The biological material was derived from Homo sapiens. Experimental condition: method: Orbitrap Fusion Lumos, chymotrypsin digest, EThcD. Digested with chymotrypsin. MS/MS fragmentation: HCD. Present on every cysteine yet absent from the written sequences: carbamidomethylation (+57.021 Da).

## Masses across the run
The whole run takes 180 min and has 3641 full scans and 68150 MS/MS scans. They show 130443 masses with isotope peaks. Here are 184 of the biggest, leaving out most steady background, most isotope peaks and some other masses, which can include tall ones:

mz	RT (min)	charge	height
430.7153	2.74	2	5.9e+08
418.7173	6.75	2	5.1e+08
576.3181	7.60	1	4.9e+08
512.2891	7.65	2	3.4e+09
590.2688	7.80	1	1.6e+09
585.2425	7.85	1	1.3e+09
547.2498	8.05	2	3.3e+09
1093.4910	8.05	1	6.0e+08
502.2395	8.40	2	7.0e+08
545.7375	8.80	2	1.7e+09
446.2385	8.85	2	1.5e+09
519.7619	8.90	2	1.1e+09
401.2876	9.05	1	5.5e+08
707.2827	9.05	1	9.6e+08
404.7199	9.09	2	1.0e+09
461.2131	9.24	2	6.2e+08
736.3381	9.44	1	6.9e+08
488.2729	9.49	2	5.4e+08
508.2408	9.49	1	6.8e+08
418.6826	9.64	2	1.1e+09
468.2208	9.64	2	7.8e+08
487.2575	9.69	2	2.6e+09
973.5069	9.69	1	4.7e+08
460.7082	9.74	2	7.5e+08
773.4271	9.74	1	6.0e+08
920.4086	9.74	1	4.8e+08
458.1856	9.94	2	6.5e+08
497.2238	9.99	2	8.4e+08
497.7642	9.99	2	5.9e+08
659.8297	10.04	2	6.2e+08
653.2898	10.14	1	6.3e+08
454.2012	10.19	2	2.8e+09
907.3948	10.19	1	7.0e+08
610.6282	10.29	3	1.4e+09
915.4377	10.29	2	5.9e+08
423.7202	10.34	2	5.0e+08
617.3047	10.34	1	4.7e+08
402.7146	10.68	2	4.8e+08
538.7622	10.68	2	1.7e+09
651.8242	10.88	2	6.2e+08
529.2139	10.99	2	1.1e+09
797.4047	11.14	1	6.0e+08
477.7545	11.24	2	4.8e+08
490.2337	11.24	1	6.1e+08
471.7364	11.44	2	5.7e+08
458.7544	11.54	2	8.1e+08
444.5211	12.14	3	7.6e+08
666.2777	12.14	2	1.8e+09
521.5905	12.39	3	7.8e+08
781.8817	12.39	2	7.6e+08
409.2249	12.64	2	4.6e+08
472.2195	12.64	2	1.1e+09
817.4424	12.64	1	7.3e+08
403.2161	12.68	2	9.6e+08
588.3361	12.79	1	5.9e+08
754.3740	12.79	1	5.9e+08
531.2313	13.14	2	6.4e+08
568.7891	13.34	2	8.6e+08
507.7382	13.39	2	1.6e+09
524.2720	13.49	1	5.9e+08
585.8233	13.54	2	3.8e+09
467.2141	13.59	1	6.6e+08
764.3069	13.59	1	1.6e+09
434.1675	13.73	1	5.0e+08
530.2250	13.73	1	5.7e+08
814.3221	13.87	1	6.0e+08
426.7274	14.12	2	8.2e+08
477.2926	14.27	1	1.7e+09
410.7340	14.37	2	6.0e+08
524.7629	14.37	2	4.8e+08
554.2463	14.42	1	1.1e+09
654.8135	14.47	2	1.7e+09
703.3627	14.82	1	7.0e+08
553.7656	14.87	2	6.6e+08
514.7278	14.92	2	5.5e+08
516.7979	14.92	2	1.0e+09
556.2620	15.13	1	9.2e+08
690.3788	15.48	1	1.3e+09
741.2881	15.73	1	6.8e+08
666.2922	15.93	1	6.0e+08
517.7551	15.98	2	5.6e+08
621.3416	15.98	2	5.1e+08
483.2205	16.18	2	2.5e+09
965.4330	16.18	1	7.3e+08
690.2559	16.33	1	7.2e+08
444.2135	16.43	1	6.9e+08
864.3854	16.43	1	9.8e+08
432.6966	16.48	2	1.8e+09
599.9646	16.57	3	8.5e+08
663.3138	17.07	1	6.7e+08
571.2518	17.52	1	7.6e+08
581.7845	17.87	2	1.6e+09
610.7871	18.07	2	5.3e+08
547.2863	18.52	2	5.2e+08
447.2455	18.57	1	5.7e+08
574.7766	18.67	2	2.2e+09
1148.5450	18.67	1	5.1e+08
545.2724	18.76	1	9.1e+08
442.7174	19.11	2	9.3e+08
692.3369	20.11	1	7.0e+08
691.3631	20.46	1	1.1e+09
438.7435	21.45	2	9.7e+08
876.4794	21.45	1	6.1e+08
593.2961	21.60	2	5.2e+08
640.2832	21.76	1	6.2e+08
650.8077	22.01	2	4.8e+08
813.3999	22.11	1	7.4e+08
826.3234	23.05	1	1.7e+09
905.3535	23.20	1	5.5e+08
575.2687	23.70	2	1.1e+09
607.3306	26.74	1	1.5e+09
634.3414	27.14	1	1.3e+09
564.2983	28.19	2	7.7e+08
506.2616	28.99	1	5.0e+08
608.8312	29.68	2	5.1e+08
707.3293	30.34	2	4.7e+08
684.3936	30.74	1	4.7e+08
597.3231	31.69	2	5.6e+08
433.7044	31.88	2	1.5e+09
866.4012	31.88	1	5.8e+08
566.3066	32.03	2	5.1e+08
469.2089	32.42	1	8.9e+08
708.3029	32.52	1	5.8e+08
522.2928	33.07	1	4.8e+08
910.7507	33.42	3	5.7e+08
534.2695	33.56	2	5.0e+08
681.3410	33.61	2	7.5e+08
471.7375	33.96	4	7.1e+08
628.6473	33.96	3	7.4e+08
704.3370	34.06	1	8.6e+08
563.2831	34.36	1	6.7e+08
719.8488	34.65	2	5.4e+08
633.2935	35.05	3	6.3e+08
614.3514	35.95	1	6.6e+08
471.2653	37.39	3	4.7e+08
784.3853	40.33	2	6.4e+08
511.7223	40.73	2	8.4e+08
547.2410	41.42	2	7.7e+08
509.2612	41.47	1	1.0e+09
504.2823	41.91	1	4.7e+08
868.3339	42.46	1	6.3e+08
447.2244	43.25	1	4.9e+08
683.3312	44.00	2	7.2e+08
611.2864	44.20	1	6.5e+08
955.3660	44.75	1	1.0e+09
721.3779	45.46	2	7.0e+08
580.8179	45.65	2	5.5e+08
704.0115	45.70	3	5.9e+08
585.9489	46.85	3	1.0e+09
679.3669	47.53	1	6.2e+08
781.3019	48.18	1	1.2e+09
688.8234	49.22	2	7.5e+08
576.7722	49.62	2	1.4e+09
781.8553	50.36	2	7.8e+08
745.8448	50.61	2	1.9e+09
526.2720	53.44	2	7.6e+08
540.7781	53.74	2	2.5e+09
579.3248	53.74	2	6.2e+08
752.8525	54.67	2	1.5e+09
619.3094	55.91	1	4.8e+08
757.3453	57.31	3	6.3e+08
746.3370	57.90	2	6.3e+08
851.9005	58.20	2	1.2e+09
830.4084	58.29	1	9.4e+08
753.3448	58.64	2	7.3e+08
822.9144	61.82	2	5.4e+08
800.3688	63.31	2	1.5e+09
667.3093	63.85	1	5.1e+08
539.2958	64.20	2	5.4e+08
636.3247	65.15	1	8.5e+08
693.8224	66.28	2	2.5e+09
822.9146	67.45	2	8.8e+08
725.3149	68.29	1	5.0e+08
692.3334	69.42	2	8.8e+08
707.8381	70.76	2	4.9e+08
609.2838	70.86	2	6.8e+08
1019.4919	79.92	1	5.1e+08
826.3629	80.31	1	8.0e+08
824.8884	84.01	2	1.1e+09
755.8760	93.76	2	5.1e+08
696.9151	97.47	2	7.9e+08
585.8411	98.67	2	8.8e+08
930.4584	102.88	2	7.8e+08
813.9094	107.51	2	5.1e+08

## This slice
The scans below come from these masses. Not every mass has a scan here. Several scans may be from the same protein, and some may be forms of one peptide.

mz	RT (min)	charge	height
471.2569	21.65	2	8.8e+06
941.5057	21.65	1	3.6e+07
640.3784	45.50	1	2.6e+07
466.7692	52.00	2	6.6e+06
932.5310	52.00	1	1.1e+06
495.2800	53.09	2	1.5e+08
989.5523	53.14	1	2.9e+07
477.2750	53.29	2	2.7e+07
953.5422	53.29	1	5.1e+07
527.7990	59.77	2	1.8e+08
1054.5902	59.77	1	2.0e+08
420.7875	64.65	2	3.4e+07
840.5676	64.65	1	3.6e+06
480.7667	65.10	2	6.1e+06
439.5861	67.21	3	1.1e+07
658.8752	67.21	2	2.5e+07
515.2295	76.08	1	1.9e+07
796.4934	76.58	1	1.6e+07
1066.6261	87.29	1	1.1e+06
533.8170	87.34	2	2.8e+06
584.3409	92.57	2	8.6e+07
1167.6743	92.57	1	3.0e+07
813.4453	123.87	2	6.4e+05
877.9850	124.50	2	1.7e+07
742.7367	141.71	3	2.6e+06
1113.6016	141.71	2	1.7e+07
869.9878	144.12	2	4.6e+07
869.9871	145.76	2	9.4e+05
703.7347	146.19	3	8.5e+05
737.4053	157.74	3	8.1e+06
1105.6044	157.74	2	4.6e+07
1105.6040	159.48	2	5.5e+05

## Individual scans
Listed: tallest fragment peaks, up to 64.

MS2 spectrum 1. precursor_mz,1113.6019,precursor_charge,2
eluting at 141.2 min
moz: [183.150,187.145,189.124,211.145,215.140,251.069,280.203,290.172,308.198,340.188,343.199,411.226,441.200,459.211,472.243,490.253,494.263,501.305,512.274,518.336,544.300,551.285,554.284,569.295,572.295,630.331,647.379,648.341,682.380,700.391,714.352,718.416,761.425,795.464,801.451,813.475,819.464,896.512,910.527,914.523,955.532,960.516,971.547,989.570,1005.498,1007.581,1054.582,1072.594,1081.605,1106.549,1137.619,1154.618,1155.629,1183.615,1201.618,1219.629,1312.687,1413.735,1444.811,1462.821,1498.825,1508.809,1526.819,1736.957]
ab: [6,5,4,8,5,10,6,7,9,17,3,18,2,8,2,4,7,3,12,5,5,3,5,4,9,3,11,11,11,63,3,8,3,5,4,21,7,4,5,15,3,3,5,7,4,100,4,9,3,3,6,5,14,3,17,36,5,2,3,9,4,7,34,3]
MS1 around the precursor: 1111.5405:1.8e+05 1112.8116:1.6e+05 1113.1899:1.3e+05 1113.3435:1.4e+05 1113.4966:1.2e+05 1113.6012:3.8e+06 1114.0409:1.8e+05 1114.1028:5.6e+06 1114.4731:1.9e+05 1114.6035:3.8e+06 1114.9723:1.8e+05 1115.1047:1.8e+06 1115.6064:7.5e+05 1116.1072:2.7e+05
Candidate: TLEDLKITGTM[+15.9949]PPLPLEATGL
How sure: almost certain
Ions assigned:
* 189.12 = y2
* 290.17 = y3
* 490.25 = y5
* 910.53 = y9
* 1007.58 = y10
* 1154.62 = y11
* 1312.69 = y13
* 215.14 = b2
* 459.21 = b4
* 572.30 = b5
* 700.39 = b6
* 813.48 = b7
* 914.52 = b8
* 971.55 = b9
* 1072.59 = b10
* 1219.63 = b11
* 1413.74 = b13
* 1526.82 = b14
* 1736.96 = b16
* 343.20 = y4-H2O
* 472.24 = y5-H2O
* 989.57 = y10-H2O
* 1462.82 = y15-CH4SO
* 441.20 = b4-H2O
* 554.28 = b5-H2O
* 682.38 = b6-H2O
* 795.46 = b7-H2O
* 896.51 = b8-H2O
* 1054.58 = b10-H2O
* 1155.63 = b11-CH4SO
* 1201.62 = b11-H2O
* 1508.81 = b14-H2O
* 960.52 = b18-NH3 2+
* 187.15 = a2
* 544.30 = a5
* 1498.83 = a14
* 1081.61 = p-CH4SO 2+
* 183.15 = PL-CO internal
* 211.15 = PL internal
* 308.20 = PPL internal
* 340.19 = PLE internal
* 411.23 = PLEA internal
* 512.27 = PLEAT internal
* 518.34 = PPLPL internal
* 569.30 = PLEATG internal
* 647.38 = PPLPLE internal

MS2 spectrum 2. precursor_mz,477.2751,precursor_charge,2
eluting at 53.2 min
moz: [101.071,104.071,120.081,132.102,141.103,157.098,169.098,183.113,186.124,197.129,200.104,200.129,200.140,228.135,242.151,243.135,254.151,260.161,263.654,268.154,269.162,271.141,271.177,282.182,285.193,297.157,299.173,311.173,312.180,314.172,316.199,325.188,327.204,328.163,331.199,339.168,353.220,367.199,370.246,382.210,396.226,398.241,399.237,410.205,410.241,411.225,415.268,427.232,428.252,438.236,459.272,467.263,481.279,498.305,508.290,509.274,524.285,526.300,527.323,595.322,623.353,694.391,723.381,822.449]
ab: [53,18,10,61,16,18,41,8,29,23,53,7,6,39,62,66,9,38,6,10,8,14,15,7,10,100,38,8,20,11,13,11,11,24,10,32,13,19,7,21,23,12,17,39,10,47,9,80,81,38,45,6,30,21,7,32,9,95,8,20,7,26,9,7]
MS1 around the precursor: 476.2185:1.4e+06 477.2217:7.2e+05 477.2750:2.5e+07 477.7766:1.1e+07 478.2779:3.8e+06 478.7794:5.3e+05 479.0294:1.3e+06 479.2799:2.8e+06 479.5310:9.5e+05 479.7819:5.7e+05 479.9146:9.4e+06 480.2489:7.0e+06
Candidate: VGAAQVPAQL
How sure: almost certain
Ions assigned:
* 132.10 = y1
* 260.16 = y2
* 331.20 = y3
* 428.25 = y4
* 527.32 = y5
* 157.10 = b2
* 228.14 = b3
* 299.17 = b4
* 427.23 = b5
* 526.30 = b6
* 623.35 = b7
* 694.39 = b8
* 822.45 = b9
* 242.15 = y2-H2O
* 243.14 = y2-NH3
* 314.17 = y3-NH3
* 410.24 = y4-H2O
* 411.23 = y4-NH3
* 410.21 = b5-NH3
* 508.29 = b6-H2O
* 509.27 = b6-NH3
* 200.14 = a3
* 271.18 = a4
* 399.24 = a5
* 498.31 = a6
* 141.10 = PA-CO internal
* 169.10 = PA internal
* 197.13 = VP internal
* 200.10 = AQ internal
* 271.14 = AAQ internal
* 297.16 = PAQ internal
* 325.19 = QVP internal
* 328.16 = GAAQ internal
* 396.23 = AQVP internal
* 101.07 = imm(Q)

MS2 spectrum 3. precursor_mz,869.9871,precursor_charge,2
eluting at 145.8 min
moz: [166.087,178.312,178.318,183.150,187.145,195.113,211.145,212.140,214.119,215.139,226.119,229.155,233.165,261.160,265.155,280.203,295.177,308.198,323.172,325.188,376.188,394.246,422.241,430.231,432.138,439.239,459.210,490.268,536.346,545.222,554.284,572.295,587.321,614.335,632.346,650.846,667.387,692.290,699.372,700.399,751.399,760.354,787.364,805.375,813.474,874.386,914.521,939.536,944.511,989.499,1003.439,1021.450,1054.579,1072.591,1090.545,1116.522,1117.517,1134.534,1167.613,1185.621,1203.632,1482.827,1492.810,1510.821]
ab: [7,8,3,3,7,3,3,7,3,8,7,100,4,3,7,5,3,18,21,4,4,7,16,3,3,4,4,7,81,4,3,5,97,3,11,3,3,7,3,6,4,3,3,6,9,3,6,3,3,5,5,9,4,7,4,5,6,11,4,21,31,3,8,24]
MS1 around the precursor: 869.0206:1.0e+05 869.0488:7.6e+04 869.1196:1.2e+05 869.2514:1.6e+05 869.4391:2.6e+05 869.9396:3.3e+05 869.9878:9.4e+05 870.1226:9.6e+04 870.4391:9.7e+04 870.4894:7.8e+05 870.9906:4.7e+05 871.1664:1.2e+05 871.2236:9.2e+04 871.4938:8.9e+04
Against scan 1, the neutral mass is about 487.23 Da lighter. Recurring here: scan 1's b2, b4, b5, b7, b8 and b10. Moved by the same mass: scan 1's y11 to 667.39 (y6 here).
Candidate: TLEDLKITGTMPPLPL
How sure: almost certain
Ions assigned:
* 229.16 = y2
* 536.35 = y5
* 667.39 = y6
* 215.14 = b2
* 459.21 = b4
* 572.30 = b5
* 813.47 = b7
* 914.52 = b8
* 1072.59 = b10
* 1203.63 = b11
* 650.85 = b12 2+
* 699.37 = b13 2+
* 1510.82 = b14
* 211.15 = y2-H2O
* 554.28 = b5-H2O
* 1054.58 = b10-H2O
* 1185.62 = b11-H2O
* 1492.81 = b14-H2O
* 187.15 = a2
* 1482.83 = a14
* 195.11 = PP internal
* 308.20 = PPL internal
* 439.24 = MPPL internal

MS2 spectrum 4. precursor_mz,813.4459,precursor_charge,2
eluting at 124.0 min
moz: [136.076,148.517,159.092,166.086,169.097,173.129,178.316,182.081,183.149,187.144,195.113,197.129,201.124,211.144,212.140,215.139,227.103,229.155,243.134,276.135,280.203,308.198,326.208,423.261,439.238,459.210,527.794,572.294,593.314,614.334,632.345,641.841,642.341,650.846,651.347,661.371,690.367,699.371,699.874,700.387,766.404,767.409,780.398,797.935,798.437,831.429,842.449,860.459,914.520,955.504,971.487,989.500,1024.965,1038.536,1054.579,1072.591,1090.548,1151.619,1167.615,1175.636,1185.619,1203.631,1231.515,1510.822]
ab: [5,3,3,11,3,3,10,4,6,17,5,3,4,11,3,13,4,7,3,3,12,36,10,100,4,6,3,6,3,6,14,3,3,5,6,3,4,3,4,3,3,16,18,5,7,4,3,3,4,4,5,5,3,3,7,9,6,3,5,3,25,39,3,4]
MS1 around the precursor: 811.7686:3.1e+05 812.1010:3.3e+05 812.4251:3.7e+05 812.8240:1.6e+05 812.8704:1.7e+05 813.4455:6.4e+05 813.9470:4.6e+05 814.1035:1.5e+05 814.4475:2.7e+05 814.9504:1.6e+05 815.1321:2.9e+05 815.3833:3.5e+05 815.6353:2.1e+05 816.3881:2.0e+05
Compared with scan 3, this peptide measures about 113.08 Da lighter. Shared peaks include that scan's b4, b5, b8, b10, b11, b12 2+, b13 2+ and b14. Moved by the same mass: that scan's b7 to 700.39 (b6 here), y5 to 423.26 (y4 here).
Candidate: TLEDLKITGTMPPLP
How sure: almost certain
Ions assigned:
* 229.16 = y2
* 326.21 = y3
* 423.26 = y4
* 215.14 = b2
* 459.21 = b4
* 572.29 = b5
* 700.39 = b6
* 914.52 = b8
* 1072.59 = b10
* 1203.63 = b11
* 650.85 = b12 2+
* 699.37 = b13 2+
* 1510.82 = b14
* 211.14 = y2-H2O
* 308.20 = y3-H2O
* 197.13 = b2-H2O
* 1185.62 = b11-H2O
* 593.31 = b11-H2O 2+
* 641.84 = b12-H2O 2+
* 690.37 = b13-H2O 2+
* 187.14 = a2
* 1175.64 = a11
* 195.11 = PP internal
* 243.13 = LE internal
* 439.24 = MPPL internal
* 642.34 = b12-H2O 2+ isotope
* 651.35 = b12 2+ isotope
* 699.87 = b13 2+ isotope

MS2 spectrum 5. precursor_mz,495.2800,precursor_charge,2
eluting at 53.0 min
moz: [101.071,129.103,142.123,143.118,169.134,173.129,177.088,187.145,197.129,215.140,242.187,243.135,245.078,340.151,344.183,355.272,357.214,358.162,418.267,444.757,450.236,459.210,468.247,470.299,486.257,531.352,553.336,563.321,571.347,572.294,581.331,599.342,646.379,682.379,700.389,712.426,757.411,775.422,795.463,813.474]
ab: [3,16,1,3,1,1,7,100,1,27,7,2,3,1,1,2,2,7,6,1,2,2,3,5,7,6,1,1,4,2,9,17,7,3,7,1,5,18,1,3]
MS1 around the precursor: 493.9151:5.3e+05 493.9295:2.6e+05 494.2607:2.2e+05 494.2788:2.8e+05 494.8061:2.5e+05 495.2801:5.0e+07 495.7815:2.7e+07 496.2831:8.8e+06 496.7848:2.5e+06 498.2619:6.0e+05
Compared with scan 4, the neutral mass is about 636.33 Da lighter. Shared peaks include scan 4's b2, b4, b5 and b6.
Candidate: TLEDLKITG
How sure: almost certain
Ions assigned:
* 177.09 = y2
* 418.27 = y4
* 531.35 = y5
* 646.38 = y6
* 775.42 = y7
* 444.76 = y8 2+
* 215.14 = b2
* 344.18 = b3
* 459.21 = b4
* 572.29 = b5
* 700.39 = b6
* 813.47 = b7
* 757.41 = y7-H2O
* 197.13 = b2-H2O
* 682.38 = b6-H2O
* 795.46 = b7-H2O
* 187.15 = a2
* 242.19 = LK internal
* 243.14 = LE internal
* 245.08 = ED internal
* 340.15 = LED-H2O internal
* 355.27 = LKI internal
* 357.21 = DLK internal
* 358.16 = LED internal
* 470.30 = DLKI internal
* 486.26 = EDLK internal

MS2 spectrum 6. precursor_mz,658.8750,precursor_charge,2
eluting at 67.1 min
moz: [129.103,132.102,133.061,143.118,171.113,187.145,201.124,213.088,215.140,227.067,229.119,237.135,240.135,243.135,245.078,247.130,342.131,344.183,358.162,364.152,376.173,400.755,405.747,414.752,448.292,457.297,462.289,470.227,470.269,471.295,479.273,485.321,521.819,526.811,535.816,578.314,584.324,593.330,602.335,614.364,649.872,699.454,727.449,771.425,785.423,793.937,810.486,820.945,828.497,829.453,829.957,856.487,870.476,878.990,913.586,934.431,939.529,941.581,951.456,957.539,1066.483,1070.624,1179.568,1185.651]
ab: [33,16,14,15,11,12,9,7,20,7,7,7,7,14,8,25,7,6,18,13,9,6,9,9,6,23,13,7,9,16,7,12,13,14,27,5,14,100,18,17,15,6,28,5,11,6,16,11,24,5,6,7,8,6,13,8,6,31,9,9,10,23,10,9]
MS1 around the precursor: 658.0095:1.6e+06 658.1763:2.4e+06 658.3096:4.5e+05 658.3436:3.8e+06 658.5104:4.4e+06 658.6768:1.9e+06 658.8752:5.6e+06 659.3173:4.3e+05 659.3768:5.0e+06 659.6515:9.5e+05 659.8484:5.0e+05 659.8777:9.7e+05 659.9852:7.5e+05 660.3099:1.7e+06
Candidate: SRLKELTLEDL
How sure: almost certain
Ions assigned:
* 132.10 = y1
* 247.13 = y2
* 376.17 = y3
* 485.32 = b4
* 614.36 = b5
* 727.45 = b6
* 828.50 = b7
* 414.75 = b7 2+
* 941.58 = b8
* 471.30 = b8 2+
* 1070.62 = b9
* 535.82 = b9 2+
* 1185.65 = b10
* 593.33 = b10 2+
* 229.12 = y2-H2O
* 358.16 = y3-H2O
* 810.49 = b7-H2O
* 405.75 = b7-H2O 2+
* 462.29 = b8-H2O 2+
* 526.81 = b9-H2O 2+
* 584.32 = b10-H2O 2+
* 699.45 = a6
* 913.59 = a8
* 649.87 = p-H2O 2+
* 187.15 = LT-CO internal
* 215.14 = LT internal
* 227.07 = ED-H2O internal
* 243.14 = EL internal
* 245.08 = ED internal
* 344.18 = ELT internal

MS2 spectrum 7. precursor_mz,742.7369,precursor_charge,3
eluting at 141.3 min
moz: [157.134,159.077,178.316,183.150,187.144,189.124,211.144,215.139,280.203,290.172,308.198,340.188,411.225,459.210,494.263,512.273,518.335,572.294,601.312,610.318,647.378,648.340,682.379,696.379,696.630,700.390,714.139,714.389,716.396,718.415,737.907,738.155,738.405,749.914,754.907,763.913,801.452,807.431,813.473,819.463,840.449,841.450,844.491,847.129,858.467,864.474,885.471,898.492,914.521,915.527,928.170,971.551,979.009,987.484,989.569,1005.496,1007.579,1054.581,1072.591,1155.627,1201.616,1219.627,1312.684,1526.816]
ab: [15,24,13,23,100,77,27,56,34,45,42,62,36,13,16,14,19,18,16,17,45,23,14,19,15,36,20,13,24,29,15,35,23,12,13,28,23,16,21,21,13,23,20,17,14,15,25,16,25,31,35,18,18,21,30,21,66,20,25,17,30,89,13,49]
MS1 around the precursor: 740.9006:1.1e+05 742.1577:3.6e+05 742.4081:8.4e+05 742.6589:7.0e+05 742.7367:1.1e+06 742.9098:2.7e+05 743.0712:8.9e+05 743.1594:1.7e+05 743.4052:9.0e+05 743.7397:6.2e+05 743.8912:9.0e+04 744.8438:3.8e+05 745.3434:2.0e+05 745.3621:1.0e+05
The same neutral mass as scan 1, at another charge and at about the same time. Recurring here: scan 1's b9, b10, b11, b14, y2, y3, y10 and y13.
Candidate: TLEDLKITGTM[+15.9949]PPLPLEATGL
How sure: almost certain
Ions assigned:
* 189.12 = y2
* 290.17 = y3
* 1007.58 = y10
* 1312.68 = y13
* 215.14 = b2
* 459.21 = b4
* 572.29 = b5
* 700.39 = b6
* 813.47 = b7
* 914.52 = b8
* 971.55 = b9
* 1072.59 = b10
* 1219.63 = b11
* 610.32 = b11 2+
* 1526.82 = b14
* 763.91 = b14 2+
* 989.57 = y10-H2O
* 682.38 = b6-H2O
* 1054.58 = b10-H2O
* 1155.63 = b11-CH4SO
* 1201.62 = b11-H2O
* 601.31 = b11-H2O 2+
* 754.91 = b14-H2O 2+
* 187.14 = a2
* 159.08 = TG internal
* 183.15 = PL-CO internal
* 211.14 = PL internal
* 308.20 = PPL internal
* 340.19 = PLE internal
* 411.23 = PLEA internal
* 512.27 = PLEAT internal
* 518.34 = PPLPL internal
* 647.38 = PPLPLE internal

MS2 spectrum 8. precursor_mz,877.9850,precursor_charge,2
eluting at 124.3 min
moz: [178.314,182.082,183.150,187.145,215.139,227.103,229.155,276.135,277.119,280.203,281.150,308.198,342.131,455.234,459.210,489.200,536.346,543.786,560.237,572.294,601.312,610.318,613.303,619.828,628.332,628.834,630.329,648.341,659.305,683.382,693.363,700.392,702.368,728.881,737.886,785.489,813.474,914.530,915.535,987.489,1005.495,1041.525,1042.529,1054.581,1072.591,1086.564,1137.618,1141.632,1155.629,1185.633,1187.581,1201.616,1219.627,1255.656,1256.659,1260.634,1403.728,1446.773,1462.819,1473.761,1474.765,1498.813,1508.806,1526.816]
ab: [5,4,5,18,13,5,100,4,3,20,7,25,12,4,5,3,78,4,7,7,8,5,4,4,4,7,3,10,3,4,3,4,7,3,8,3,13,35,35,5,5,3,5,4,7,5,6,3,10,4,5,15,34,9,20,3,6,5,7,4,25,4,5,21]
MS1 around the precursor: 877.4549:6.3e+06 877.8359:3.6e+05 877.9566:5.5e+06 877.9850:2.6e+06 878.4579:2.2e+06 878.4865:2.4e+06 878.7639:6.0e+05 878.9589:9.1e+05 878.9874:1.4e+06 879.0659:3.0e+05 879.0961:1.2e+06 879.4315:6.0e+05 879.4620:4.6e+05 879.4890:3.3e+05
Relative to scan 3, this peptide measures about 16.00 Da heavier. Recurring here: that scan's b2, b4, b5, b7, b8, b10, y2 and y5. Shifted by that mass: that scan's b11 to 1219.63, b14 to 1526.82, y6 to 683.38.
Candidate: TLEDLKITGTM[+15.9949]PPLPL
How sure: almost certain
Ions assigned:
* 229.16 = y2
* 536.35 = y5
* 683.38 = y6
* 215.14 = b2
* 459.21 = b4
* 572.29 = b5
* 700.39 = b6
* 813.47 = b7
* 914.53 = b8
* 1072.59 = b10
* 1219.63 = b11
* 610.32 = b11 2+
* 1526.82 = b14
* 1054.58 = b10-H2O
* 1155.63 = b11-CH4SO
* 1201.62 = b11-H2O
* 601.31 = b11-H2O 2+
* 1462.82 = b14-CH4SO
* 1508.81 = b14-H2O
* 187.15 = a2
* 308.20 = PPL internal
* 455.23 = M[+15.9949]PPL internal
* 915.54 = b8 isotope

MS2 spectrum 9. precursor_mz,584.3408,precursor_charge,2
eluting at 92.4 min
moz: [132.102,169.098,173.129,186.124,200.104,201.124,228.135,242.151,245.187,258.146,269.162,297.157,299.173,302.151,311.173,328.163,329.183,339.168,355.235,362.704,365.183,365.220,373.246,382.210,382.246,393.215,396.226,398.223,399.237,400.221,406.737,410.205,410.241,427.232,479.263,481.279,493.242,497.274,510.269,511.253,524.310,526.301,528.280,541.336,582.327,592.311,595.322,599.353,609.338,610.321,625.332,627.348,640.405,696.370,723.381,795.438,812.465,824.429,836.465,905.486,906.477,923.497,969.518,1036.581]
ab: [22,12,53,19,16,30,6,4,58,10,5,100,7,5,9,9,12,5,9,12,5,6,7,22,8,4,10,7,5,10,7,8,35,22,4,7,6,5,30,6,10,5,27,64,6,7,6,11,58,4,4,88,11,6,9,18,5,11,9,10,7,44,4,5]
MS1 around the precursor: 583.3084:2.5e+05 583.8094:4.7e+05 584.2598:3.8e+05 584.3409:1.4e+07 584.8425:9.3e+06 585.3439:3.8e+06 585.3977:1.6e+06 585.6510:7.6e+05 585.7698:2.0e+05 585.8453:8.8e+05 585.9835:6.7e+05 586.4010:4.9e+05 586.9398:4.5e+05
Candidate: TVGAAQVPAQLL
How sure: almost certain
Ions assigned:
* 132.10 = y1
* 245.19 = y2
* 373.25 = y3
* 541.34 = y5
* 640.41 = y6
* 201.12 = b2
* 258.15 = b3
* 329.18 = b4
* 400.22 = b5
* 528.28 = b6
* 627.35 = b7
* 795.44 = b9
* 923.50 = b10
* 1036.58 = b11
* 355.24 = y3-H2O
* 524.31 = y5-NH3
* 311.17 = b4-H2O
* 382.21 = b5-H2O
* 510.27 = b6-H2O
* 511.25 = b6-NH3
* 609.34 = b7-H2O
* 610.32 = b7-NH3
* 905.49 = b10-H2O
* 906.48 = b10-NH3
* 173.13 = a2
* 599.35 = a7
* 169.10 = PA internal
* 200.10 = AQ internal
* 228.14 = QV internal
* 242.15 = QL internal
* 297.16 = PAQ internal
* 299.17 = AQV internal
* 328.16 = GAAQ internal
* 396.23 = AQVP internal
* 410.24 = PAQL internal

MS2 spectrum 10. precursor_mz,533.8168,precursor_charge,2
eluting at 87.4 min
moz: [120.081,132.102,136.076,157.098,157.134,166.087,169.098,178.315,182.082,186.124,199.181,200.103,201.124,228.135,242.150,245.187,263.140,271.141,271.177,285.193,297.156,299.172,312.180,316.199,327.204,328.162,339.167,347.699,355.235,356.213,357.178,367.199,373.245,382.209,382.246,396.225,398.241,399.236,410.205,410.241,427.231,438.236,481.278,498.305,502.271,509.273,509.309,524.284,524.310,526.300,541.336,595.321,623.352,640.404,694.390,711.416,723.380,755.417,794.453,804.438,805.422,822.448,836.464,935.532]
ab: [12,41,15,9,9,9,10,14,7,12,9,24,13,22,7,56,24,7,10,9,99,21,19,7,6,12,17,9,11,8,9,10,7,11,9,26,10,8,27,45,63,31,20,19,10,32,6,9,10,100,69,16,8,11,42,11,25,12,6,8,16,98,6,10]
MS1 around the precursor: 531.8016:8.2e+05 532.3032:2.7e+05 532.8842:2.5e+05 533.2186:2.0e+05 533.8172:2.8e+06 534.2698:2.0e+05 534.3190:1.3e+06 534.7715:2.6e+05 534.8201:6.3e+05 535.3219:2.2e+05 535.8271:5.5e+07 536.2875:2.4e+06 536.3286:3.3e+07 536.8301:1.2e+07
Compared with scan 9, this peptide measures about 101.05 Da lighter. Shared peaks include that scan's y1, y2, y3, y5 and y6. Moved by the same mass: scan 9's b3 to 157.10 (b2 here), b4 to 228.14 (b3 here), b5 to 299.17 (b4 here), b6 to 427.23 (b5 here), b7 to 526.30 (b6 here).
Candidate: VGAAQVPAQLL
How sure: almost certain
Ions assigned:
* 132.10 = y1
* 245.19 = y2
* 373.25 = y3
* 541.34 = y5
* 640.40 = y6
* 157.10 = b2
* 228.14 = b3
* 299.17 = b4
* 427.23 = b5
* 526.30 = b6
* 623.35 = b7
* 694.39 = b8
* 822.45 = b9
* 935.53 = b10
* 355.24 = y3-H2O
* 524.31 = y5-NH3
* 410.21 = b5-NH3
* 509.27 = b6-NH3
* 804.44 = b9-H2O
* 805.42 = b9-NH3
* 271.18 = a4
* 399.24 = a5
* 498.31 = a6
* 794.45 = a9
* 169.10 = PA internal
* 200.10 = AQ internal
* 242.15 = QL internal
* 271.14 = AAQ internal
* 297.16 = PAQ internal
* 328.16 = GAAQ internal
* 396.23 = AQVP internal
* 410.24 = PAQL internal

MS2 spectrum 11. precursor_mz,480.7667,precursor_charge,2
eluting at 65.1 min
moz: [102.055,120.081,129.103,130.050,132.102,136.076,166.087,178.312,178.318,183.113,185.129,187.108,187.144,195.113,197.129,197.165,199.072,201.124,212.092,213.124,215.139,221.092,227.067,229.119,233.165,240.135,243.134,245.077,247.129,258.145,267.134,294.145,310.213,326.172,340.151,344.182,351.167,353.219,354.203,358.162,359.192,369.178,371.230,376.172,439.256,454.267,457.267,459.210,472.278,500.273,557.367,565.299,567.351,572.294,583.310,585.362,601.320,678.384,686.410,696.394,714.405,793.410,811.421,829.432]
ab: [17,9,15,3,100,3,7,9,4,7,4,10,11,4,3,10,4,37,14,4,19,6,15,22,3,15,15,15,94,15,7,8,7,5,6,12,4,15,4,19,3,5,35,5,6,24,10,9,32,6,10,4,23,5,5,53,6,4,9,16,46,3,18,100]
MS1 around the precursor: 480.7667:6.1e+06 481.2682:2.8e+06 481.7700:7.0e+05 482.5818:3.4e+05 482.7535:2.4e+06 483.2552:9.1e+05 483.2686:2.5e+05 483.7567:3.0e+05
Relative to scan 6, the neutral mass is about 356.22 Da lighter. Recurring here: that scan's y1, y2 and y3. Shifted by that mass: scan 6's b5 to 258.15 (b2 here), b6 to 371.23 (b3 here), b7 to 472.28 (b4 here), b8 to 585.36 (b5 here), b9 to 714.41 (b6 here).
Candidate: KELTLEDL
How sure: highly likely
Ions assigned:
* 132.10 = y1
* 247.13 = y2
* 376.17 = y3
* 258.15 = b2
* 371.23 = b3
* 472.28 = b4
* 585.36 = b5
* 714.41 = b6
* 829.43 = b7
* 229.12 = y2-H2O
* 358.16 = y3-H2O
* 572.29 = y5-H2O
* 240.14 = b2-H2O
* 353.22 = b3-H2O
* 354.20 = b3-NH3
* 454.27 = b4-H2O
* 567.35 = b5-H2O
* 696.39 = b6-H2O
* 811.42 = b7-H2O
* 557.37 = a5
* 686.41 = a6
* 187.14 = LT-CO internal
* 197.13 = LT-H2O internal
* 215.14 = LT internal
* 227.07 = ED-H2O internal
* 243.13 = EL internal
* 245.08 = ED internal
* 326.17 = ELT-H2O internal
* 344.18 = ELT internal
* 457.27 = ELTL internal
* 459.21 = TLED internal
* 102.06 = imm(E)

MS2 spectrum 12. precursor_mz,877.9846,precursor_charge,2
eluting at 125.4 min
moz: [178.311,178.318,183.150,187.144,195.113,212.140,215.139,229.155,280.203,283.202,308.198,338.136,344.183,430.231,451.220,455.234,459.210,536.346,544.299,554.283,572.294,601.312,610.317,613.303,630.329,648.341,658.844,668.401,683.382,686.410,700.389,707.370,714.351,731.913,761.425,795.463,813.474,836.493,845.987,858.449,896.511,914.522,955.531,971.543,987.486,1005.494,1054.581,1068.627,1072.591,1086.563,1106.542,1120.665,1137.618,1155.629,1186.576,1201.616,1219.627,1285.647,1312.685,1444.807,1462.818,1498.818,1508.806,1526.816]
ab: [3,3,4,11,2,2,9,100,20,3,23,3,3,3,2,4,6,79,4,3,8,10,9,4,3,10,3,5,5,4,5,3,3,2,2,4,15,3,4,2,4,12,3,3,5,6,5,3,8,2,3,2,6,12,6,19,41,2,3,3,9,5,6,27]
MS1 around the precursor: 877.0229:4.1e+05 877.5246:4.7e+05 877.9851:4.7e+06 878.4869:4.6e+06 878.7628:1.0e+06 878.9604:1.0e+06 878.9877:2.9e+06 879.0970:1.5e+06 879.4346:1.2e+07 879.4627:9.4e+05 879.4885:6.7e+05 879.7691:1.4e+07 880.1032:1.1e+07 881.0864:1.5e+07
The same precursor as scan 8. Shared peaks include that scan's b8, b10, b11, b11 2+, b14, y2, y5 and y6.
Candidate: TLEDLKITGTM[+15.9949]PPLPL
How sure: almost certain
Ions assigned:
* 229.16 = y2
* 536.35 = y5
* 683.38 = y6
* 215.14 = b2
* 344.18 = b3
* 459.21 = b4
* 572.29 = b5
* 700.39 = b6
* 813.47 = b7
* 914.52 = b8
* 971.54 = b9
* 1072.59 = b10
* 1219.63 = b11
* 610.32 = b11 2+
* 658.84 = b12 2+
* 707.37 = b13 2+
* 1526.82 = b14
* 554.28 = b5-H2O
* 795.46 = b7-H2O
* 896.51 = b8-H2O
* 1054.58 = b10-H2O
* 1155.63 = b11-CH4SO
* 1201.62 = b11-H2O
* 601.31 = b11-H2O 2+
* 1462.82 = b14-CH4SO
* 1508.81 = b14-H2O
* 187.14 = a2
* 544.30 = a5
* 1498.82 = a14
* 845.99 = p-CH4SO 2+
* 195.11 = PP internal
* 308.20 = PPL internal
* 455.23 = M[+15.9949]PPL internal

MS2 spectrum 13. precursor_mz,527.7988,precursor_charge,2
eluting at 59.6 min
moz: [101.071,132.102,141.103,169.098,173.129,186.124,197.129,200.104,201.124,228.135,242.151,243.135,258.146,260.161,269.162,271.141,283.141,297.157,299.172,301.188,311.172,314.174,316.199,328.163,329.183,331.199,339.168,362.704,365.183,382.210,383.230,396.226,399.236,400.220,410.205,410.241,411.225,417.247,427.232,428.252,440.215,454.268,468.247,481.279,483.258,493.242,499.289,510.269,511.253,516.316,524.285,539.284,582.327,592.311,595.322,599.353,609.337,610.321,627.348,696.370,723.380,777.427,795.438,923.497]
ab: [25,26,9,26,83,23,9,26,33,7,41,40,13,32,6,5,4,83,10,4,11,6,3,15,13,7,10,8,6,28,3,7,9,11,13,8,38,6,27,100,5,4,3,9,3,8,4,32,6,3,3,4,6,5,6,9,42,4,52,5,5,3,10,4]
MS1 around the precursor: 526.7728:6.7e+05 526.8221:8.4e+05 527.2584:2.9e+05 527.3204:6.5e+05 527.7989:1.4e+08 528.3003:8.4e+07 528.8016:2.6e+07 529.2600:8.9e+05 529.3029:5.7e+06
Against scan 2, the neutral mass is about 101.05 Da heavier. Recurring here: that scan's y1, y2, y3 and y4. Shifted by that mass: that scan's b2 to 258.15 (b3 here), b3 to 329.18 (b4 here), b4 to 400.22 (b5 here), b6 to 627.35 (b7 here), b8 to 795.44 (b9 here).
Candidate: TVGAAQVPAQL
How sure: almost certain
Ions assigned:
* 132.10 = y1
* 260.16 = y2
* 331.20 = y3
* 428.25 = y4
* 201.12 = b2
* 258.15 = b3
* 329.18 = b4
* 400.22 = b5
* 627.35 = b7
* 795.44 = b9
* 923.50 = b10
* 242.15 = y2-H2O
* 243.14 = y2-NH3
* 314.17 = y3-NH3
* 410.24 = y4-H2O
* 411.23 = y4-NH3
* 311.17 = b4-H2O
* 382.21 = b5-H2O
* 510.27 = b6-H2O
* 511.25 = b6-NH3
* 609.34 = b7-H2O
* 610.32 = b7-NH3
* 777.43 = b9-H2O
* 173.13 = a2
* 301.19 = a4
* 599.35 = a7
* 141.10 = PA-CO internal
* 169.10 = PA internal
* 197.13 = VP internal
* 200.10 = AQ internal
* 228.14 = QV internal
* 271.14 = AAQ internal
* 297.16 = PAQ internal
* 299.17 = AQV internal
* 328.16 = GAAQ internal
* 396.23 = AQVP internal
* 101.07 = imm(Q)

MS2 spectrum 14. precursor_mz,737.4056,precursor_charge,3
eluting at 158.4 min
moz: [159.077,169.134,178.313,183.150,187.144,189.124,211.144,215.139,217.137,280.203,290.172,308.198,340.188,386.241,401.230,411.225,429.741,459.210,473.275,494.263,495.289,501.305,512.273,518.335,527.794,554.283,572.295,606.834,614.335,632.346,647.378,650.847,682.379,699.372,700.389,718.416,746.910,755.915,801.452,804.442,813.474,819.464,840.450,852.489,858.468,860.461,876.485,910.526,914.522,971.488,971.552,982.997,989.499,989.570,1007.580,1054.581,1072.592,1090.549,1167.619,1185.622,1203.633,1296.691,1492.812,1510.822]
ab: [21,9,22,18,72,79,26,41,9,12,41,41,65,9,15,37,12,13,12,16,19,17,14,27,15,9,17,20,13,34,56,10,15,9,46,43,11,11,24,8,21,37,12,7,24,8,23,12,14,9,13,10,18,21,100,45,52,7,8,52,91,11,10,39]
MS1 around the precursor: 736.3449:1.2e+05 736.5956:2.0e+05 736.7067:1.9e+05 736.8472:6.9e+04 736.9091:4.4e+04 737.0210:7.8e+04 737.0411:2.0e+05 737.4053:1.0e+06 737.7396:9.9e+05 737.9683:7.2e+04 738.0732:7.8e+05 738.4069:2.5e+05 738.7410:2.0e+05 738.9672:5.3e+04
Against scan 7, this peptide measures about 15.99 Da lighter. Shared peaks include that scan's b6, b7, b8, b9, b10, y2, y3 and y10. Moved by the same mass, divided by the ion's charge: scan 7's b11 to 1203.63, b14 to 1510.82, b14 2+ to 755.92, y13 to 1296.69.
Candidate: TLEDLKITGTMPPLPLEATGL
How sure: almost certain
Ions assigned:
* 189.12 = y2
* 290.17 = y3
* 910.53 = y9
* 1007.58 = y10
* 1296.69 = y13
* 215.14 = b2
* 459.21 = b4
* 572.30 = b5
* 700.39 = b6
* 813.47 = b7
* 914.52 = b8
* 971.55 = b9
* 1072.59 = b10
* 1203.63 = b11
* 650.85 = b12 2+
* 699.37 = b13 2+
* 1510.82 = b14
* 755.92 = b14 2+
* 804.44 = b15 2+
* 989.57 = y10-H2O
* 554.28 = b5-H2O
* 682.38 = b6-H2O
* 1054.58 = b10-H2O
* 527.79 = b10-H2O 2+
* 1185.62 = b11-H2O
* 1492.81 = b14-H2O
* 746.91 = b14-H2O 2+
* 187.14 = a2
* 159.08 = TG internal
* 183.15 = PL-CO internal
* 211.14 = PL internal
* 308.20 = PPL internal
* 340.19 = PLE internal
* 411.23 = PLEA internal
* 512.27 = PLEAT internal
* 518.34 = PPLPL internal
* 647.38 = PPLPLE internal

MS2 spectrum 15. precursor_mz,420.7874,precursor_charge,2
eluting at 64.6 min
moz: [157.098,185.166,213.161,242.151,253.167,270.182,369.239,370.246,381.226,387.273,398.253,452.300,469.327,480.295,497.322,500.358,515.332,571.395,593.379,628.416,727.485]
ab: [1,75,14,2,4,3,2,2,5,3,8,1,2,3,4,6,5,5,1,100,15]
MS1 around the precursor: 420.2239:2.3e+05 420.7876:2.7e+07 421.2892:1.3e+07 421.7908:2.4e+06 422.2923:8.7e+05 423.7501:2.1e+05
Candidate: LVGALRVL
How sure: almost certain
Ions assigned:
* 387.27 = y3
* 500.36 = y4
* 571.40 = y5
* 628.42 = y6
* 727.49 = y7
* 213.16 = b2
* 270.18 = b3
* 370.25 = y3-NH3
* 593.38 = b6-NH3
* 185.17 = a2
* 157.10 = VG internal
* 242.15 = GAL internal
* 398.25 = GALR internal

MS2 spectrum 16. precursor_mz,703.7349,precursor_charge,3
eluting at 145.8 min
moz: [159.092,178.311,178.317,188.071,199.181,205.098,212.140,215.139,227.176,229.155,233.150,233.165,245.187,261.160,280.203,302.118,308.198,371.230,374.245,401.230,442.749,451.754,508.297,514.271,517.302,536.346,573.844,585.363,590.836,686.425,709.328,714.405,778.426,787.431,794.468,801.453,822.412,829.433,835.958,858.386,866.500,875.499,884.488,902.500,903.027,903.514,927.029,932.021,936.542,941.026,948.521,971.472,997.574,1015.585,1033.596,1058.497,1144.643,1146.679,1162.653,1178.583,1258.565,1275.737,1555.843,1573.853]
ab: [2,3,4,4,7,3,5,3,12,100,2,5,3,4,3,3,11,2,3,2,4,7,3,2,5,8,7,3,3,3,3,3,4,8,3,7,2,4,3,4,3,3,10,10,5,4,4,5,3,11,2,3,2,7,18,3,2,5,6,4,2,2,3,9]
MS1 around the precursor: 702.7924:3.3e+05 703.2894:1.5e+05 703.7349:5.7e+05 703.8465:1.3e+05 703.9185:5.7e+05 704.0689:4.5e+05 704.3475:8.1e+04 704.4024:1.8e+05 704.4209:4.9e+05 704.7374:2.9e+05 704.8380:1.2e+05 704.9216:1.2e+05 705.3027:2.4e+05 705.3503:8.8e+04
Compared with scan 3, the neutral mass is about 370.22 Da heavier. The peaks in common include scan 3's y2 and y5. Shifted by that mass, divided by the ion's charge: that scan's b2 to 585.36 (b5 here), b4 to 829.43 (b7 here), b11 to 1573.85 (b14 here), b12 2+ to 835.96 (b15 2+ here), b13 2+ to 884.49 (b16 2+ here).
Candidate: KELTLEDLKITGTMPPLPL
How sure: highly likely
Ions assigned:
* 229.16 = y2
* 536.35 = y5
* 371.23 = b3
* 585.36 = b5
* 714.41 = b6
* 829.43 = b7
* 1573.85 = b14
* 787.43 = b14 2+
* 835.96 = b15 2+
* 884.49 = b16 2+
* 941.03 = b17 2+
* 1555.84 = b14-H2O
* 778.43 = b14-H2O 2+
* 932.02 = b17-H2O 2+
* 215.14 = LT internal
* 308.20 = PPL internal

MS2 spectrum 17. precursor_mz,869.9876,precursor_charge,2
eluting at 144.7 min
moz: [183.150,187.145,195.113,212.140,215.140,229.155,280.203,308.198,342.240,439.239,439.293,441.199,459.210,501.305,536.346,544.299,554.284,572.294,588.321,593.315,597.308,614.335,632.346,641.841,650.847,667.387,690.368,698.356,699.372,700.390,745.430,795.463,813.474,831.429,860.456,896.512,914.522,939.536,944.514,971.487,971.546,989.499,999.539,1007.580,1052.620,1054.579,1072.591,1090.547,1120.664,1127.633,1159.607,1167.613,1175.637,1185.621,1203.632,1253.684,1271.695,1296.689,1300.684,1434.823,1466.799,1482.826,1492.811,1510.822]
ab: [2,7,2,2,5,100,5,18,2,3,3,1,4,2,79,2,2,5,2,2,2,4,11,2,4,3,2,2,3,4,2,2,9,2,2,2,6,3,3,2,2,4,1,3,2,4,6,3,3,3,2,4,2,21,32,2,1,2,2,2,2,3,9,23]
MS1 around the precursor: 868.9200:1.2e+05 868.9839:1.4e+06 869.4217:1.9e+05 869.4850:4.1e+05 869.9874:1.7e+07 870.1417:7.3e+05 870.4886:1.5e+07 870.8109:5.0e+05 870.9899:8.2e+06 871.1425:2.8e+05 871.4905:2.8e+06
The same precursor as scan 3. Shared peaks include that scan's b10, b11, b12 2+, b13 2+, b14, y2, y5 and y6.
Candidate: TLEDLKITGTMPPLPL
How sure: almost certain
Ions assigned:
* 229.16 = y2
* 342.24 = y3
* 439.29 = y4
* 536.35 = y5
* 667.39 = y6
* 215.14 = b2
* 459.21 = b4
* 572.29 = b5
* 700.39 = b6
* 813.47 = b7
* 914.52 = b8
* 971.55 = b9
* 1072.59 = b10
* 1203.63 = b11
* 1300.68 = b12
* 650.85 = b12 2+
* 699.37 = b13 2+
* 1510.82 = b14
* 441.20 = b4-H2O
* 554.28 = b5-H2O
* 795.46 = b7-H2O
* 896.51 = b8-H2O
* 1054.58 = b10-H2O
* 1185.62 = b11-H2O
* 593.32 = b11-H2O 2+
* 641.84 = b12-H2O 2+
* 690.37 = b13-H2O 2+
* 1492.81 = b14-H2O
* 187.15 = a2
* 544.30 = a5
* 1175.64 = a11
* 1482.83 = a14
* 195.11 = PP internal
* 308.20 = PPL internal
* 439.24 = MPPL internal

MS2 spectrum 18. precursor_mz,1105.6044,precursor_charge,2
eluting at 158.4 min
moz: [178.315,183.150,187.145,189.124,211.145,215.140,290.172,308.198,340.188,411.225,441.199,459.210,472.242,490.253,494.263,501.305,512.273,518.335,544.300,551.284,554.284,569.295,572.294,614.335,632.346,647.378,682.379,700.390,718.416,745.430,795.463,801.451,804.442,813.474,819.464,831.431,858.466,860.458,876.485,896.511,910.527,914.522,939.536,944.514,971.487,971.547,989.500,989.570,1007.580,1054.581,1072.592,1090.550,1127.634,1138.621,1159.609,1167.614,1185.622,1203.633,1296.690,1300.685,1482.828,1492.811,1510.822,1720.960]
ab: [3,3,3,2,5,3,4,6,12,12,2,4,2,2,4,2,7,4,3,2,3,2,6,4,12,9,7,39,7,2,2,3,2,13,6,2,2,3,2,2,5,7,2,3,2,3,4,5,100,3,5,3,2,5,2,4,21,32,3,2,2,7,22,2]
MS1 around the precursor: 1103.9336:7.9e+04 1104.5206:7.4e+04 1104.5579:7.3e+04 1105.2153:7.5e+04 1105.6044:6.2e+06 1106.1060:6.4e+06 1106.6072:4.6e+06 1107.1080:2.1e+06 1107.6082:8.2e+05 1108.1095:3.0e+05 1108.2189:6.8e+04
Same neutral mass as scan 14, at another charge and at about the same time. Recurring here: scan 14's b11, b14, b15 2+, y2, y3, y9, y10 and y13.
Candidate: TLEDLKITGTMPPLPLEATGL
How sure: almost certain
Ions assigned:
* 189.12 = y2
* 290.17 = y3
* 490.25 = y5
* 910.53 = y9
* 1007.58 = y10
* 1138.62 = y11
* 1296.69 = y13
* 215.14 = b2
* 459.21 = b4
* 572.29 = b5
* 700.39 = b6
* 813.47 = b7
* 914.52 = b8
* 971.55 = b9
* 1072.59 = b10
* 1203.63 = b11
* 1300.69 = b12
* 1510.82 = b14
* 804.44 = b15 2+
* 1720.96 = b16
* 472.24 = y5-H2O
* 989.57 = y10-H2O
* 441.20 = b4-H2O
* 554.28 = b5-H2O
* 682.38 = b6-H2O
* 795.46 = b7-H2O
* 896.51 = b8-H2O
* 1054.58 = b10-H2O
* 1185.62 = b11-H2O
* 1492.81 = b14-H2O
* 187.15 = a2
* 544.30 = a5
* 1482.83 = a14
* 183.15 = PL-CO internal
* 211.15 = PL internal
* 308.20 = PPL internal
* 340.19 = PLE internal
* 411.23 = PLEA internal
* 512.27 = PLEAT internal
* 518.34 = PPLPL internal
* 569.30 = PLEATG internal
* 647.38 = PPLPLE internal

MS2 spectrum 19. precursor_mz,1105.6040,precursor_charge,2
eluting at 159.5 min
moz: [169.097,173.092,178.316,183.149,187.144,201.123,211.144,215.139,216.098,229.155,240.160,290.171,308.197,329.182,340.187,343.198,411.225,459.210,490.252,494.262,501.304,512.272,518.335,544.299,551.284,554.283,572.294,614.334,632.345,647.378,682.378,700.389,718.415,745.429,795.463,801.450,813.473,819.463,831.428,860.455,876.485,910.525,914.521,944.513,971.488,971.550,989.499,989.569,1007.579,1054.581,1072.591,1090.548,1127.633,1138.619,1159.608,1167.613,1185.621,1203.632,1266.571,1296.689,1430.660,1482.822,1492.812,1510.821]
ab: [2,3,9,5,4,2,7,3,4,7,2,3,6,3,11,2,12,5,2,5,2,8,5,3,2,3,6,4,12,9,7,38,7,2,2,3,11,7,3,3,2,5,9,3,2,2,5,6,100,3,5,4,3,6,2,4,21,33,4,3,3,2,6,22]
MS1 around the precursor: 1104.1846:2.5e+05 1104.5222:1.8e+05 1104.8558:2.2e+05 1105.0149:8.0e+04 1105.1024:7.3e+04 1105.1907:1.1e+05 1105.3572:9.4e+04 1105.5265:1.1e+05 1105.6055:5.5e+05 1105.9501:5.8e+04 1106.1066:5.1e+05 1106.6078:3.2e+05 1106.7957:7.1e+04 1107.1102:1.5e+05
The same precursor as scan 18. Recurring here: scan 18's b11, b14, y3, y5, y9, y10, y11 and y13.
Candidate: TLEDLKITGTMPPLPLEATGL
How sure: almost certain
Ions assigned:
* 290.17 = y3
* 490.25 = y5
* 910.53 = y9
* 1007.58 = y10
* 1138.62 = y11
* 1296.69 = y13
* 215.14 = b2
* 459.21 = b4
* 572.29 = b5
* 700.39 = b6
* 813.47 = b7
* 914.52 = b8
* 971.55 = b9
* 1072.59 = b10
* 1203.63 = b11
* 1510.82 = b14
* 343.20 = y4-H2O
* 989.57 = y10-H2O
* 554.28 = b5-H2O
* 682.38 = b6-H2O
* 795.46 = b7-H2O
* 1054.58 = b10-H2O
* 1185.62 = b11-H2O
* 1492.81 = b14-H2O
* 187.14 = a2
* 544.30 = a5
* 1482.82 = a14
* 173.09 = AT internal
* 183.15 = PL-CO internal
* 211.14 = PL internal
* 308.20 = PPL internal
* 340.19 = PLE internal
* 411.23 = PLEA internal
* 512.27 = PLEAT internal
* 518.34 = PPLPL internal
* 647.38 = PPLPLE internal

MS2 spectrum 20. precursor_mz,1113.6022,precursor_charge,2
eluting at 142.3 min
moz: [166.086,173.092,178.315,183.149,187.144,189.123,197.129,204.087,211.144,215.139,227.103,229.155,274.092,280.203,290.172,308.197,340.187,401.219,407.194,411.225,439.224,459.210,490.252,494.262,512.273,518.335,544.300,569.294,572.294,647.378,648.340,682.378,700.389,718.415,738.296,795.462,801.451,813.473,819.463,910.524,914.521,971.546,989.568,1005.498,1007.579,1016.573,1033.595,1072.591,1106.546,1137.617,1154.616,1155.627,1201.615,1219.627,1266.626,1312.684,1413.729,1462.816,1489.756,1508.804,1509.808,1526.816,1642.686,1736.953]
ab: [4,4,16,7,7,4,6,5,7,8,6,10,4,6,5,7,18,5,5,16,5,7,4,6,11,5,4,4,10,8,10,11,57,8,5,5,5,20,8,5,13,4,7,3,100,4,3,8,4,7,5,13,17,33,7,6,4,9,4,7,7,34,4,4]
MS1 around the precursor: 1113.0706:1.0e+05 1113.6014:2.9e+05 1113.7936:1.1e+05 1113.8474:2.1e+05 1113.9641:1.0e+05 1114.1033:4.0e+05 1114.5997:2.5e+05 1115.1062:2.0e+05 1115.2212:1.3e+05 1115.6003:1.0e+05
Same precursor as scan 1. Recurring here: scan 1's b16, y2, y3, y5, y9, y10, y11 and y13.
Candidate: TLEDLKITGTM[+15.9949]PPLPLEATGL
How sure: almost certain
Ions assigned:
* 189.12 = y2
* 290.17 = y3
* 490.25 = y5
* 910.52 = y9
* 1007.58 = y10
* 1154.62 = y11
* 1312.68 = y13
* 215.14 = b2
* 459.21 = b4
* 572.29 = b5
* 700.39 = b6
* 813.47 = b7
* 914.52 = b8
* 971.55 = b9
* 1072.59 = b10
* 1219.63 = b11
* 1413.73 = b13
* 1526.82 = b14
* 1736.95 = b16
* 989.57 = y10-H2O
* 1462.82 = y15-CH4SO
* 197.13 = b2-H2O
* 682.38 = b6-H2O
* 795.46 = b7-H2O
* 1155.63 = b11-CH4SO
* 1201.62 = b11-H2O
* 1508.80 = b14-H2O
* 187.14 = a2
* 544.30 = a5
* 173.09 = AT internal
* 183.15 = PL-CO internal
* 211.14 = PL internal
* 308.20 = PPL internal
* 340.19 = PLE internal
* 411.23 = PLEA internal
* 512.27 = PLEAT internal
* 518.34 = PPLPL internal
* 569.29 = PLEATG internal
* 647.38 = PPLPLE internal
* 1509.81 = b14-H2O isotope

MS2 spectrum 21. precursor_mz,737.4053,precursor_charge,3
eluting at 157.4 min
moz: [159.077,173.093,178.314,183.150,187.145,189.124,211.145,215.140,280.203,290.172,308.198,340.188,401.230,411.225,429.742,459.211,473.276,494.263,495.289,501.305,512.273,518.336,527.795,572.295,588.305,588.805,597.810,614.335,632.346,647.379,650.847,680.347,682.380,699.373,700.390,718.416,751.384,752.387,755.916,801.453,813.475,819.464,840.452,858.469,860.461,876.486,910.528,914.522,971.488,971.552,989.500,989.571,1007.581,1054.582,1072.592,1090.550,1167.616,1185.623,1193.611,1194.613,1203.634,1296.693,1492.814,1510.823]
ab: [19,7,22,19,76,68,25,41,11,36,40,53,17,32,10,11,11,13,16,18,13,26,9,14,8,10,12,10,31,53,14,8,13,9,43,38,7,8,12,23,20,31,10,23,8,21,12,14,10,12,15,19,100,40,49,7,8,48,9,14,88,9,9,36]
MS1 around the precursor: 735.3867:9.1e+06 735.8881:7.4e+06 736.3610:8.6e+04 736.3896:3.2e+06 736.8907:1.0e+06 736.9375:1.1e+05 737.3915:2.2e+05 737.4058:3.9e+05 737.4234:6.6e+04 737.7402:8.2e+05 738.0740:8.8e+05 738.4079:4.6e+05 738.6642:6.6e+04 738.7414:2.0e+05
The same neutral mass as scan 18, in a different charge state. Shared peaks include scan 18's b10, b11, b14, y2, y3, y9, y10 and y13.
Candidate: TLEDLKITGTMPPLPLEATGL
How sure: almost certain
Ions assigned:
* 189.12 = y2
* 290.17 = y3
* 910.53 = y9
* 1007.58 = y10
* 1296.69 = y13
* 215.14 = b2
* 459.21 = b4
* 572.30 = b5
* 700.39 = b6
* 813.48 = b7
* 914.52 = b8
* 971.55 = b9
* 1072.59 = b10
* 1203.63 = b11
* 650.85 = b12 2+
* 699.37 = b13 2+
* 1510.82 = b14
* 755.92 = b14 2+
* 989.57 = y10-H2O
* 682.38 = b6-H2O
* 1054.58 = b10-H2O
* 527.80 = b10-H2O 2+
* 1185.62 = b11-H2O
* 1492.81 = b14-H2O
* 187.15 = a2
* 159.08 = TG internal
* 173.09 = AT internal
* 183.15 = PL-CO internal
* 211.15 = PL internal
* 308.20 = PPL internal
* 340.19 = PLE internal
* 411.23 = PLEA internal
* 512.27 = PLEAT internal
* 518.34 = PPLPL internal
* 647.38 = PPLPLE internal

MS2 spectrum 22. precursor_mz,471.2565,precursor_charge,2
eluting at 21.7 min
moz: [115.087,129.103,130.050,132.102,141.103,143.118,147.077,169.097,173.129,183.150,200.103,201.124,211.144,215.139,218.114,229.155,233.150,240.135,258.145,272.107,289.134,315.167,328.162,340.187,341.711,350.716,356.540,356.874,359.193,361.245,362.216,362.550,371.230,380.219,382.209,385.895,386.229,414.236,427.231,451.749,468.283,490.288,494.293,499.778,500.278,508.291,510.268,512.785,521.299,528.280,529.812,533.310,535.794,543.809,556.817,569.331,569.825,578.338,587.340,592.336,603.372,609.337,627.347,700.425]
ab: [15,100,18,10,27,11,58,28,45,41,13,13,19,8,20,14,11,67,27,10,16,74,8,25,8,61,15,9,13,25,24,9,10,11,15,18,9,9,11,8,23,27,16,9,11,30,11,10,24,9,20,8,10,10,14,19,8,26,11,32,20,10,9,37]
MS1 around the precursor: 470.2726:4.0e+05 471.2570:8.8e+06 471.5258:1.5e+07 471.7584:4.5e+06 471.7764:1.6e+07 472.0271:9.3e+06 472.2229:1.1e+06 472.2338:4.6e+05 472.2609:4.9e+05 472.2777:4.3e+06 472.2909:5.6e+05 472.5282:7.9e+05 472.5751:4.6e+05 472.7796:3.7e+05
Relative to scan 13, the neutral mass is about 113.08 Da lighter. The peaks in common include scan 13's b2, b3 and b7. Shifted by that mass: that scan's y2 to 147.08 (y1 here), y3 to 218.11 (y2 here), y4 to 315.17 (y3 here).
Candidate: TVGAAQVPAQ
How sure: almost certain
Ions assigned:
* 147.08 = y1
* 218.11 = y2
* 315.17 = y3
* 414.24 = y4
* 201.12 = b2
* 258.15 = b3
* 528.28 = b6
* 627.35 = b7
* 130.05 = y1-NH3
* 200.10 = y2-H2O
* 240.14 = b3-H2O
* 382.21 = b5-H2O
* 510.27 = b6-H2O
* 609.34 = b7-H2O
* 173.13 = a2
* 328.16 = GAAQ internal

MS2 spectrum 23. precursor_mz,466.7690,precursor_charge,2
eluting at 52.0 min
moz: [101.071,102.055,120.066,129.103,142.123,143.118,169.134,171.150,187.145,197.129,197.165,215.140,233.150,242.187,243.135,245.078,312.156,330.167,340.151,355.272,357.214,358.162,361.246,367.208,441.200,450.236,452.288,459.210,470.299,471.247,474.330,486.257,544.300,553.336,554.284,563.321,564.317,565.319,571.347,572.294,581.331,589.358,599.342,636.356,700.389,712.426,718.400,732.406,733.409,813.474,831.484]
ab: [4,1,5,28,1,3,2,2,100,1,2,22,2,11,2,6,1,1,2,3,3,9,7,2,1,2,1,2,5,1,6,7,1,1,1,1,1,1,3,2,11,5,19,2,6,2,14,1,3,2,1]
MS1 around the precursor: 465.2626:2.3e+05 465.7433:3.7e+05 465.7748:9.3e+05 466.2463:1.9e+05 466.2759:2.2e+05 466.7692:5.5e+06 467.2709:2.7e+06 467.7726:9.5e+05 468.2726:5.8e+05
Compared with scan 5, this peptide measures about 57.02 Da lighter. Recurring here: that scan's b2, b4, b5, b6 and b7. Shifted by that mass: scan 5's y2 to 120.07 (y1 here), y4 to 361.25 (y3 here), y5 to 474.33 (y4 here), y6 to 589.36 (y5 here), y7 to 718.40 (y6 here).
Candidate: TLEDLKIT
How sure: almost certain
Ions assigned:
* 120.07 = y1
* 233.15 = y2
* 361.25 = y3
* 474.33 = y4
* 589.36 = y5
* 718.40 = y6
* 831.48 = y7
* 215.14 = b2
* 459.21 = b4
* 572.29 = b5
* 700.39 = b6
* 813.47 = b7
* 102.06 = y1-H2O
* 571.35 = y5-H2O
* 197.13 = b2-H2O
* 441.20 = b4-H2O
* 554.28 = b5-H2O
* 187.15 = a2
* 544.30 = a5
* 242.19 = LK internal
* 243.14 = LE internal
* 245.08 = ED internal
* 340.15 = LED-H2O internal
* 355.27 = LKI internal
* 357.21 = DLK internal
* 358.16 = LED internal
* 470.30 = DLKI internal
* 471.25 = LEDL internal
* 486.26 = EDLK internal

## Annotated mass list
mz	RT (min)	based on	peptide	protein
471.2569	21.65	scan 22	TVGAAQVPAQ	CD14
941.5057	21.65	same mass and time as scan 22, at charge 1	TVGAAQVPAQ	CD14
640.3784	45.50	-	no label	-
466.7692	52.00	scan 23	TLEDLKIT	CD14
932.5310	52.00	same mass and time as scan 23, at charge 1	TLEDLKIT	CD14
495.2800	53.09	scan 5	TLEDLKITG	CD14
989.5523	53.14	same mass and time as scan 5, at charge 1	TLEDLKITG	CD14
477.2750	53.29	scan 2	VGAAQVPAQL	CD14
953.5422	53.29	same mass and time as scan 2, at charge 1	VGAAQVPAQL	CD14
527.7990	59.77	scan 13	TVGAAQVPAQL	CD14
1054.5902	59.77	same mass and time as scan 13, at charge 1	TVGAAQVPAQL	CD14
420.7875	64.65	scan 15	LVGALRVL	CD14
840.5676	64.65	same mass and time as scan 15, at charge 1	LVGALRVL	CD14
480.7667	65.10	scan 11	KELTLEDL	CD14
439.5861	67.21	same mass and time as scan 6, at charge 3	SRLKELTLEDL	CD14
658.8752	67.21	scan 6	SRLKELTLEDL	CD14
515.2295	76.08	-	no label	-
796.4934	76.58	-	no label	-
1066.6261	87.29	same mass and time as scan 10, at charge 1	VGAAQVPAQLL	CD14
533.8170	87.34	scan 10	VGAAQVPAQLL	CD14
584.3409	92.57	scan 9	TVGAAQVPAQLL	CD14
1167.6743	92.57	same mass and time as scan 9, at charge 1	TVGAAQVPAQLL	CD14
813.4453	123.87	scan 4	TLEDLKITGTMPPLP	CD14
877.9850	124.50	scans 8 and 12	TLEDLKITGTM[+15.9949]PPLPL	CD14
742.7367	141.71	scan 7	TLEDLKITGTM[+15.9949]PPLPLEATGL	CD14
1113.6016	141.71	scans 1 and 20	TLEDLKITGTM[+15.9949]PPLPLEATGL	CD14
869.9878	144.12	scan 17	TLEDLKITGTMPPLPL	CD14
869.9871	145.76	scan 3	TLEDLKITGTMPPLPL	CD14
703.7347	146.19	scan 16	KELTLEDLKITGTMPPLPL	CD14
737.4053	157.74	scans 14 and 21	TLEDLKITGTMPPLPLEATGL	CD14
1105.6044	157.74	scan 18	TLEDLKITGTMPPLPLEATGL	CD14
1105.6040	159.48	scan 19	TLEDLKITGTMPPLPLEATGL	CD14

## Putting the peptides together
- Scans 1, 2, 3, 4, 5, 6, 7, 8, 9, 10, 11, 12, 13, 14, 15, 16, 17, 18, 19, 20, 21, 22 and 23: 14 peptides of Monocyte differentiation antigen CD14 (CD14, P08571). These scans cover residues 95-113 and 116-142 of its 375 residues.